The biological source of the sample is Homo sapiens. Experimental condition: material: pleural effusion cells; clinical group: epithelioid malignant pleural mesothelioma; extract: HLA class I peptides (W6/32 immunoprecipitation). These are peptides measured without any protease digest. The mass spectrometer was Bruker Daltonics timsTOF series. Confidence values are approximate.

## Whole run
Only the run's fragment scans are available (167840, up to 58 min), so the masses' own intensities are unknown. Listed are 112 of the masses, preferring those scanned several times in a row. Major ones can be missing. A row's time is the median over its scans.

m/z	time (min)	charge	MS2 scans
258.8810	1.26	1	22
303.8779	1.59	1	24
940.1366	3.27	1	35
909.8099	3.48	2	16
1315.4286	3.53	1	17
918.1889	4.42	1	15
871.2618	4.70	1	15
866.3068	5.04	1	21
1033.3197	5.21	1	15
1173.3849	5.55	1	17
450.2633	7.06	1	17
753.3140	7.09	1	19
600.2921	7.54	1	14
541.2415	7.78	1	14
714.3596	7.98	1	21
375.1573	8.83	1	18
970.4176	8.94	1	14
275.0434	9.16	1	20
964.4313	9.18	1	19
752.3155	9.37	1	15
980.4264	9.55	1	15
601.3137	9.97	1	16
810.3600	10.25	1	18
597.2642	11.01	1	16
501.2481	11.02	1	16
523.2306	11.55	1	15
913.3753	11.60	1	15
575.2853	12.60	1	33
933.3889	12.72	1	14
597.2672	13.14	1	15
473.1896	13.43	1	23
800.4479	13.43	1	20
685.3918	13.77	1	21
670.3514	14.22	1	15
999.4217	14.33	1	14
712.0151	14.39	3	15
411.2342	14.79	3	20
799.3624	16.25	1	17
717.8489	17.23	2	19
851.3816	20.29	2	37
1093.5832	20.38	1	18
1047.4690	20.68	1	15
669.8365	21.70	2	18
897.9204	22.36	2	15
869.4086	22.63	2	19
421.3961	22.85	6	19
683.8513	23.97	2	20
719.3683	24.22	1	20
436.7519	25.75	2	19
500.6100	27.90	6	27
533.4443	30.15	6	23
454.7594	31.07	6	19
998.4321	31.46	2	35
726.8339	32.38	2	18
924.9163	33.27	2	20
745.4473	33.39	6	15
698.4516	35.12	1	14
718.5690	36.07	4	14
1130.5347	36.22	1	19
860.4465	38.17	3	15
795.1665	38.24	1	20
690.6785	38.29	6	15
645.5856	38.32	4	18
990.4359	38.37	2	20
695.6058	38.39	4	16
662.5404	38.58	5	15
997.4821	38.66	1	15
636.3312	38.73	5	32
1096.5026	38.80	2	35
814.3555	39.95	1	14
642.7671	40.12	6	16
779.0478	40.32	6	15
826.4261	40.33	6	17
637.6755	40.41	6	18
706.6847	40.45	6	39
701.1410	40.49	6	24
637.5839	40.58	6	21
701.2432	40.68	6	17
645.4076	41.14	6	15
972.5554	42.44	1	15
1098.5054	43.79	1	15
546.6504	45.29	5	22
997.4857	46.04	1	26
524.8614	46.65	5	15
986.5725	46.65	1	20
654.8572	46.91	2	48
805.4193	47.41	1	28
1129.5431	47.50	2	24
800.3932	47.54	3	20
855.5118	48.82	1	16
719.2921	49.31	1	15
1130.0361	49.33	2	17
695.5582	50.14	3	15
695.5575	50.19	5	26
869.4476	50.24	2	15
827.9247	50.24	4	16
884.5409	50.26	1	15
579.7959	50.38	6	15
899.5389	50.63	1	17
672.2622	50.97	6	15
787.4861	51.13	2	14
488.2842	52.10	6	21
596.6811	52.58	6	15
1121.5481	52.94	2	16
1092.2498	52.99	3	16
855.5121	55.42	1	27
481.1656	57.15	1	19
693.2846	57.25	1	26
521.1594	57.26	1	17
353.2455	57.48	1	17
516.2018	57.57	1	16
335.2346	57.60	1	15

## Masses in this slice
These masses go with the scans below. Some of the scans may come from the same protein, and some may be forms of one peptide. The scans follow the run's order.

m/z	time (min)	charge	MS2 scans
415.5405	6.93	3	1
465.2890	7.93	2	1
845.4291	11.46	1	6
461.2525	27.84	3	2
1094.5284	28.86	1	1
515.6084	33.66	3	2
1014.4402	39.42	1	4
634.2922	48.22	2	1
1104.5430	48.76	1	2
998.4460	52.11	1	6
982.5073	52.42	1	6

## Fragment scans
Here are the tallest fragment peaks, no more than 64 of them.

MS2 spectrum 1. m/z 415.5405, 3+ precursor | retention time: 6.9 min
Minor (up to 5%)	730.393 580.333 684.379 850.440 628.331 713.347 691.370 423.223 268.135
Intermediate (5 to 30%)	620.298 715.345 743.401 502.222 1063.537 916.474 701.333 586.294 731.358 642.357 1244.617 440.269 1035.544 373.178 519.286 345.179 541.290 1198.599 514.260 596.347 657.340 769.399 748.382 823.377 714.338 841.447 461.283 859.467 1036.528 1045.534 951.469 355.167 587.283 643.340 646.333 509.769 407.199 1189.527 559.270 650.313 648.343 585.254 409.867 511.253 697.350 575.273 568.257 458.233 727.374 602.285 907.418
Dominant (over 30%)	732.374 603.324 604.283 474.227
Interpreted peaks: 514.260 y4; 642.357 y5 +K; 743.401 y6 +T; 373.178 b3 +RES; 502.222 b4 +E; 731.358 b6 +TK; 859.467 b7 +K; 916.474 b8 +G; 1063.537 b9 +F; 268.135 b2-H2O; 355.167 b3-H2O; 585.254 b5-H2O; 713.347 b6-H2O; 714.338 b6-NH3; 841.447 b7-H2O; 1045.534 b9-H2O; 345.179 a3; 474.227 a4; 1035.544 a9; 409.867 p-NH3(3+); 1244.617 p; 461.283 internal KKGF
Assignment: RESETKKGFY
Confidence in the match: 99%
From: Src-like-adapter (SLA, Q13239)

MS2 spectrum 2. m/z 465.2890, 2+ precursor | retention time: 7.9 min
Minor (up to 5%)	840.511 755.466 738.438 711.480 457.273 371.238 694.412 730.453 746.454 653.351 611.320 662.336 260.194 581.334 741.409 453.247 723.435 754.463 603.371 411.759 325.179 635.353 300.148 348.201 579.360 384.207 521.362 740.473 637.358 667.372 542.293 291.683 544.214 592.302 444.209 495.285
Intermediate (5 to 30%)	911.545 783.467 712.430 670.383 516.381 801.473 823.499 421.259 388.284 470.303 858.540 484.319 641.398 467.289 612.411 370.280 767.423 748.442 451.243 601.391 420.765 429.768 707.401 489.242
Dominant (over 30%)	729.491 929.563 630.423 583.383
Interpreted peaks: 260.194 y2 +LK; 388.284 y3 +K; 516.381 y4 +K; 630.423 y5 +N; 729.491 y6 +V; 858.540 y7 +E; 429.768 y7(2+); 300.148 b3 +AEV; 542.293 b5 +NK; 670.383 b6 +K; 783.467 b7 +L; 370.280 y3-H2O; 840.511 y7-H2O; 420.765 y7-H2O(2+); 421.259 y7-NH3(2+); 653.351 b6-NH3; 755.466 a7; 929.563 p; 371.238 internal NKK; 470.303 internal VNKK; 484.319 internal NKKL
Assignment: AEVNKKLK
Confidence in the match: 99%
From: Mediator of RNA polymerase II transcription subunit 30 (MED30, Q96HR3)

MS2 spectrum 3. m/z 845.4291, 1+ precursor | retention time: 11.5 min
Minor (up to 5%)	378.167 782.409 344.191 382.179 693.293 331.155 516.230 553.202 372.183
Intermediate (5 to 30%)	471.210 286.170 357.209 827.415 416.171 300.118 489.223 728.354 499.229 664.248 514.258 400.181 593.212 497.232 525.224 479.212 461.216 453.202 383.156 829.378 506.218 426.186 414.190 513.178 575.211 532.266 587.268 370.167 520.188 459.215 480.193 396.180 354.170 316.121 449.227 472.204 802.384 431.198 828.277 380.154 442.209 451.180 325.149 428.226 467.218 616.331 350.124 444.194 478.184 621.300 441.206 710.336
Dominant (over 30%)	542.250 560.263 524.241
Interpreted peaks: 286.170 y3 +PAV; 357.209 y4 +A; 616.331 y7 +STA; 489.223 b5; 560.263 b6 +A; 728.354 b8 +PA; 400.181 b4-H2O; 471.210 b5-H2O; 472.204 b5-NH3; 542.250 b6-H2O; 710.336 b8-H2O; 532.266 a6; 827.415 p-H2O; 331.155 internal STAA
Assignment: TQSTAAPAV
Confidence in the match: 99%
From: Src-like-adapter (SLA, Q13239)

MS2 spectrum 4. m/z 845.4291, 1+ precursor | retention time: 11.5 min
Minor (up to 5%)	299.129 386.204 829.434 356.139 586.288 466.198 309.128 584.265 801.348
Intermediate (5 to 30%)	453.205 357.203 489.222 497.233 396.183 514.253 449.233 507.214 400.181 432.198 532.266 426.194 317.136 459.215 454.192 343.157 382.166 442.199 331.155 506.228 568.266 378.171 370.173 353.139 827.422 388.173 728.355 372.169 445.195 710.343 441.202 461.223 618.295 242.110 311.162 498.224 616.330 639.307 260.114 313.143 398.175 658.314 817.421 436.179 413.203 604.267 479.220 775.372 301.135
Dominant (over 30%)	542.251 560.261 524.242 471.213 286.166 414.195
Same precursor as scan 3 and at about the same time. Recurring here: scan 3's b5, b6, b8, y3, y4 and y7.
Interpreted peaks: 286.166 y3 +PAV; 357.203 y4 +A; 616.330 y7 +STA; 317.136 b3 +TQS; 489.222 b5 +TA; 560.261 b6 +A; 728.355 b8 +PA; 400.181 b4-H2O; 471.213 b5-H2O; 542.251 b6-H2O; 639.307 b7-H2O; 710.343 b8-H2O; 461.223 a5; 532.266 a6; 827.422 p-H2O; 311.162 internal AAPA; 331.155 internal STAA; 388.173 internal QSTA
Assignment: TQSTAAPAV
Confidence in the match: 99%
From: Src-like-adapter (SLA, Q13239)

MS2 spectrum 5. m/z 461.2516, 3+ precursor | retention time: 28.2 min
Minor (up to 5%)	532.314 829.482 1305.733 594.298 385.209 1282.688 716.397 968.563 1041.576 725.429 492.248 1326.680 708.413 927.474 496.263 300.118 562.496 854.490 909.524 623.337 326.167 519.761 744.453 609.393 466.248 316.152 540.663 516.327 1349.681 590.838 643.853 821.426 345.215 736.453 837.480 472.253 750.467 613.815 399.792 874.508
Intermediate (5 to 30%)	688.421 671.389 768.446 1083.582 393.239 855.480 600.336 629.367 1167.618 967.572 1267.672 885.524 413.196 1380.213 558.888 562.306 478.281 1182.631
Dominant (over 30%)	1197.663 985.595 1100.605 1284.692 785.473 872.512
Interpreted peaks: 478.281 y3 +FRR; 688.421 y5 +PI; 785.473 y6 +P; 393.239 y6(2+); 872.512 y7 +S; 985.595 y8 +I; 1100.605 y9 +D; 1197.663 y10 +P; 1284.692 y11 +S; 671.389 y5-NH3; 768.446 y6-NH3; 854.490 y7-H2O; 855.480 y7-NH3; 967.572 y8-H2O; 968.563 y8-NH3; 1083.582 y9-NH3; 1267.672 y11-NH3; 492.248 b5-H2O; 300.118 internal SPD; 316.152 internal DIS; 326.167 internal PDI; 413.196 internal SPDI
Assignment: PSPDISPPIFRR
Confidence in the match: 99%
From: Src-like-adapter (SLA, Q13239)

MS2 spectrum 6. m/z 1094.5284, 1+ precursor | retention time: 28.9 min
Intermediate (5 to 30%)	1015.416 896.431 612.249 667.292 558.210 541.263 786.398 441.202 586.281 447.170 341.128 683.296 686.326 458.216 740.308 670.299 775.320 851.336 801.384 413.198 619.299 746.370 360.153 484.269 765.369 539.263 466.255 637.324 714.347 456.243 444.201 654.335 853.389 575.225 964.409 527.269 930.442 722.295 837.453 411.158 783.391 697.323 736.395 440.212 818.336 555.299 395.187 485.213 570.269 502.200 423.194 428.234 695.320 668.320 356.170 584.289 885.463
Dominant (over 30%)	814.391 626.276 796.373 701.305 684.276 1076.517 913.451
Interpreted peaks: 637.324 y5; 736.395 y6 +V; 837.453 y7 +T; 458.216 b4; 586.281 b5 +Q; 701.305 b6 +D; 814.391 b7 +I; 913.451 b8 +V; 619.299 y5-H2O; 440.212 b4-H2O; 441.202 b4-NH3; 683.296 b6-H2O; 684.276 b6-NH3; 796.373 b7-H2O; 896.431 b8-NH3; 786.398 a7; 885.463 a8; 1076.517 p-H2O; 444.201 internal TVQD; 456.243 internal VQDI
Assignment: QETVQDIVY
Confidence in the match: 99%
From: Mediator of RNA polymerase II transcription subunit 30 (MED30, Q96HR3)
Probable co-eluting peptide: EIIQSTEEF (1+, m/z 1095.51): 484.269 b4; 612.249 y5; 740.308 y6; 853.389 y7; 930.442 b8

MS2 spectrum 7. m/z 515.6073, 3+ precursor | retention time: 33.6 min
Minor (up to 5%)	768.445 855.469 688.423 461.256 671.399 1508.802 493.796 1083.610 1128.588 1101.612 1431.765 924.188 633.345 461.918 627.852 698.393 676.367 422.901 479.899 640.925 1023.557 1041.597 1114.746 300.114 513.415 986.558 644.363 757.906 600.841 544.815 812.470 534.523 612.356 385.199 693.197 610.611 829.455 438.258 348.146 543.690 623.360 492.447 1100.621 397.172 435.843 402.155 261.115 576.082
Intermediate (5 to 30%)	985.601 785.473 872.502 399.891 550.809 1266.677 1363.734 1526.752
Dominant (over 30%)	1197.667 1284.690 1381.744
Compared with scan 5, this peptide measures about 163.07 Da heavier. Shared peaks include that scan's y5, y6, y7, y8, y9, y10 and y11.
Interpreted peaks: 688.423 y5; 785.473 y6 +P; 872.502 y7 +S; 985.601 y8 +I; 1100.621 y9 +D; 550.809 y9(2+); 1197.667 y10 +P; 399.891 y10(3+); 1284.690 y11 +S; 1381.744 y12 +P; 261.115 b2 +YP; 348.146 b3 +S; 461.256 y3-NH3; 671.399 y5-NH3; 768.445 y6-NH3; 855.469 y7-NH3; 1266.677 y11-H2O; 1363.734 y12-H2O; 300.114 internal SPD; 397.172 internal PSPD
Assignment: YPSPDISPPIFRR
Confidence in the match: 99%
From: Src-like-adapter (SLA, Q13239)

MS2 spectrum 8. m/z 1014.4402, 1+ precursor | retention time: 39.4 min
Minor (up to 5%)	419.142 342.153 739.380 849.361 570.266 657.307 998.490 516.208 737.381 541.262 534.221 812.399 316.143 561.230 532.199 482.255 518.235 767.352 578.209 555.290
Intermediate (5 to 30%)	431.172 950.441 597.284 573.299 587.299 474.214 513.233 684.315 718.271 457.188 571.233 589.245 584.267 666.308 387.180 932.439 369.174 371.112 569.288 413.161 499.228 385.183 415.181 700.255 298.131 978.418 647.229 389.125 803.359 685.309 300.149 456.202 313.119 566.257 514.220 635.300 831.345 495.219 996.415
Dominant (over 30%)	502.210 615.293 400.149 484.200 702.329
Interpreted peaks: 313.119 y2 +M(+15.99)F; 400.149 y3 +S; 513.233 y4 +I; 584.267 y5 +A; 316.143 b3 +DSI; 431.172 b4 +D; 502.210 b5 +A; 615.293 b6 +I; 702.329 b7 +S; 849.361 b8 +M(+15.99); 495.219 y4-H2O; 566.257 y5-H2O; 635.300 y6-CH4SO; 413.161 b4-H2O; 484.200 b5-H2O; 597.284 b6-H2O; 684.315 b7-H2O; 831.345 b8-H2O; 474.214 a5; 587.299 a6; 950.441 p-CH4SO; 996.415 p-H2O; 300.149 internal IDA; 387.180 internal SIDA; 685.309 b7-H2O iso1
Assignment: DSIDAISM(+15.99)F
Confidence in the match: 99%
From: Type-1 angiotensin II receptor-associated protein (AGTRAP, Q6RW13)

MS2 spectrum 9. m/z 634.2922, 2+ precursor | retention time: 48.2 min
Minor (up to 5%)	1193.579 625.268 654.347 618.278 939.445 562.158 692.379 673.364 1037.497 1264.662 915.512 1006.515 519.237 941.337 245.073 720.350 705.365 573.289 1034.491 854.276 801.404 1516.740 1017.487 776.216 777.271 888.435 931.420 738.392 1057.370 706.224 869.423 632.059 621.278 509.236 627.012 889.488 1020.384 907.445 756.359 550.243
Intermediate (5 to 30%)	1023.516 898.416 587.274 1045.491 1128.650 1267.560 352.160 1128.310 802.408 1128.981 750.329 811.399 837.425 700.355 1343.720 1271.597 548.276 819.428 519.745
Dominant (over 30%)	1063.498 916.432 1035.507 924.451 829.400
Interpreted peaks: 352.160 y2 +FW; 837.425 y6; 924.451 y7 +S; 1023.516 y8 +V; 245.073 b2 +DE; 587.274 b5 +VSR; 700.355 b6 +L; 829.400 b7 +E; 916.432 b8 +S; 1063.498 b9 +F; 811.399 b7-H2O; 898.416 b8-H2O; 1045.491 b9-H2O; 801.404 a7; 888.435 a8; 1035.507 a9
Assignment: DEVSRLESFW
Confidence in the match: 99%
From: Serine/threonine-protein kinase 11-interacting protein (STK11IP, Q8N1F8)

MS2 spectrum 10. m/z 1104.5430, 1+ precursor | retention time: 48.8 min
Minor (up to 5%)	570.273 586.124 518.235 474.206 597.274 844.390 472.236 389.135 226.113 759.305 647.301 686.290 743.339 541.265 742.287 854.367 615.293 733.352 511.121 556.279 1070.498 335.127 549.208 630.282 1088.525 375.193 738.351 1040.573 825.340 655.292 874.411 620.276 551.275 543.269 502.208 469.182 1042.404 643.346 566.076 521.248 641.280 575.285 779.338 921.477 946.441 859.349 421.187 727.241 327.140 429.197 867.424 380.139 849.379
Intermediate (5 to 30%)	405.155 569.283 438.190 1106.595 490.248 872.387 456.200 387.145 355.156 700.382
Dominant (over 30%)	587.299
Interpreted peaks: 490.248 y4; 587.299 y5 +P; 700.382 y6 +I; 405.155 b3 +MSW; 518.235 b4 +I; 615.293 b5 +P; 743.339 b6 +Q; 872.387 b7 +E; 472.236 y4-H2O; 569.283 y5-H2O; 570.273 y5-NH3; 597.274 b5-H2O; 854.367 b7-H2O; 844.390 a7; 226.113 internal PQ; 355.156 internal PQE; 456.200 internal PQET
Assignment: MSWIPQETL
Confidence in the match: 99%
From: Translocon-associated protein subunit alpha (SSR1, P43307)

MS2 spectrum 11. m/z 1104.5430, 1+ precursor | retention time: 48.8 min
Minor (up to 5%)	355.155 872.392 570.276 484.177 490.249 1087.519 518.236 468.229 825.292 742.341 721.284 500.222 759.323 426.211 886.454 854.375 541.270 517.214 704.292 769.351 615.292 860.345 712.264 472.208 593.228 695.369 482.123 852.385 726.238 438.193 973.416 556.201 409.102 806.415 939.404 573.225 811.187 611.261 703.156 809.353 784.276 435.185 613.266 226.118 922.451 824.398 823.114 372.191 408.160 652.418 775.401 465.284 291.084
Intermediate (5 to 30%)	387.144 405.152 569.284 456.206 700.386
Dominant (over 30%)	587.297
The same precursor as scan 10 and at about the same time. Recurring here: scan 10's b3, b4, b5, b7, y4, y5 and y6.
Interpreted peaks: 490.249 y4; 587.297 y5 +P; 700.386 y6 +I; 886.454 y7 +W; 405.152 b3 +MSW; 518.236 b4 +I; 615.292 b5 +P; 872.392 b7 +QE; 973.416 b8 +T; 569.284 y5-H2O; 570.276 y5-NH3; 500.222 b4-H2O; 854.375 b7-H2O; 1087.519 p-NH3; 226.118 internal PQ; 355.155 internal PQE; 456.206 internal PQET
Assignment: MSWIPQETL
Confidence in the match: 99%
From: Translocon-associated protein subunit alpha (SSR1, P43307)

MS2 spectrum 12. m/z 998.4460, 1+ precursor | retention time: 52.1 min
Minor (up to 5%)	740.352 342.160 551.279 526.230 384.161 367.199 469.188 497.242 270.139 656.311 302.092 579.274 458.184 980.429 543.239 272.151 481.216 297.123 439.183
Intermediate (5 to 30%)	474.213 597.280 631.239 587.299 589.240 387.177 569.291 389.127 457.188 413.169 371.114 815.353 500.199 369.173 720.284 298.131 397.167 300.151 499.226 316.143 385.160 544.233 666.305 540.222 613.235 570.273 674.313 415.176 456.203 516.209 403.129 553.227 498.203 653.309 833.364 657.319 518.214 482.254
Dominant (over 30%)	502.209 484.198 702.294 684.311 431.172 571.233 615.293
Compared with scan 8, this peptide measures about 15.99 Da lighter. Recurring here: scan 8's b3, b4, b5 and b6. Moved by the same mass: that scan's b8 to 833.364, y2 to 297.123, y3 to 384.161, y4 to 497.242.
Interpreted peaks: 297.123 y2 +MF; 384.161 y3 +S; 497.242 y4 +I; 316.143 b3 +DSI; 431.172 b4 +D; 502.209 b5 +A; 615.293 b6 +I; 833.364 b8 +SM; 413.169 b4-H2O; 484.198 b5-H2O; 597.280 b6-H2O; 684.311 b7-H2O; 815.353 b8-H2O; 474.213 a5; 587.299 a6; 980.429 p-H2O; 300.151 internal IDA
Assignment: DSIDAISMF
Confidence in the match: 98%
From: Type-1 angiotensin II receptor-associated protein (AGTRAP, Q6RW13)

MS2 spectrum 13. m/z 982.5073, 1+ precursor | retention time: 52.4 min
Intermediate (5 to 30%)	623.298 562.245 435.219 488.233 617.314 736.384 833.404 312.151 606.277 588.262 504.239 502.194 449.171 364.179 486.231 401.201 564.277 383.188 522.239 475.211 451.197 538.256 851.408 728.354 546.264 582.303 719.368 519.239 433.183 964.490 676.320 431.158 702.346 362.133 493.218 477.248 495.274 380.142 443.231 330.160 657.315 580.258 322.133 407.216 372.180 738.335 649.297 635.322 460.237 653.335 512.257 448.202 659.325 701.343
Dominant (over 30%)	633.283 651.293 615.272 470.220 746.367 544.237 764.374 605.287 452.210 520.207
Interpreted peaks: 495.274 y4; 582.303 y5 +S; 653.335 y6 +A; 330.160 b3 +ESI; 401.201 b4 +A; 488.233 b5 +S; 651.293 b6 +Y; 764.374 b7 +L; 851.408 b8 +S; 477.248 y4-H2O; 564.277 y5-H2O; 635.322 y6-H2O; 383.188 b4-H2O; 470.220 b5-H2O; 633.283 b6-H2O; 746.367 b7-H2O; 833.404 b8-H2O; 460.237 a5; 623.298 a6; 736.384 a7; 964.490 p-H2O; 322.133 internal ASY; 364.179 internal SYL; 435.219 internal IASY
Assignment: ESIASYLSL
Confidence in the match: 99%
From: Src-like-adapter (SLA, Q13239)

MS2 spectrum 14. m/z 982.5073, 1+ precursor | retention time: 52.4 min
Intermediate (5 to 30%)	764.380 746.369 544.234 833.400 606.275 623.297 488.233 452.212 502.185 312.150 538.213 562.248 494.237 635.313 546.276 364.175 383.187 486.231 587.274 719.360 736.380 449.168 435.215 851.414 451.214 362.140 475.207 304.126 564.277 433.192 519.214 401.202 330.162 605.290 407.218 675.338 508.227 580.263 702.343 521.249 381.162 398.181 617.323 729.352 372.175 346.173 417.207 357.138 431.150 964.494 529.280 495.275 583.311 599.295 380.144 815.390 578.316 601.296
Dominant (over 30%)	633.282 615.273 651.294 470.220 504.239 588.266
The same precursor as scan 13 and at about the same time. The peaks in common include scan 13's b3, b4, b5, b6, b7, b8 and y4.
Interpreted peaks: 495.275 y4; 330.162 b3 +ESI; 401.202 b4 +A; 488.233 b5 +S; 651.294 b6 +Y; 764.380 b7 +L; 851.414 b8 +S; 383.187 b4-H2O; 470.220 b5-H2O; 633.282 b6-H2O; 746.369 b7-H2O; 833.400 b8-H2O; 623.297 a6; 736.380 a7; 964.494 p-H2O; 435.215 internal IASY; 451.214 internal SYLS
Assignment: ESIASYLSL
Confidence in the match: 99%
From: Src-like-adapter (SLA, Q13239)

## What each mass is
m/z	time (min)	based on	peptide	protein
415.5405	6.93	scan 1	RESETKKGFY	SLA
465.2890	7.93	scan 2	AEVNKKLK	MED30
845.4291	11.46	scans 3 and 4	TQSTAAPAV	SLA
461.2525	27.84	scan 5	PSPDISPPIFRR	SLA
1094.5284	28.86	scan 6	QETVQDIVY	MED30
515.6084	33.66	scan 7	YPSPDISPPIFRR	SLA
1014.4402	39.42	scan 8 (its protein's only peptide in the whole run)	DSIDAISM(+15.99)F	AGTRAP (rests on one peptide)
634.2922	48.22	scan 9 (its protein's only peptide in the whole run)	DEVSRLESFW	STK11IP (rests on one peptide)
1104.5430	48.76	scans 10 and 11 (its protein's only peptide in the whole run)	MSWIPQETL	SSR1 (rests on one peptide)
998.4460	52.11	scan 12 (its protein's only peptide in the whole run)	DSIDAISMF	AGTRAP (rests on one peptide)
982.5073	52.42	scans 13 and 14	ESIASYLSL	SLA

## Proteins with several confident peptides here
- Scans 1, 3, 4, 5, 7, 13 and 14: 5 peptides of Src-like-adapter (SLA, Q13239). These scans cover residues 33-45, 111-120, 177-185 and 231-239 of its 276 residues.
- Scans 2 and 6: 2 peptides of Mediator of RNA polymerase II transcription subunit 30 (MED30, Q96HR3). These scans cover residues 38-46 and 143-150 of its 178 residues.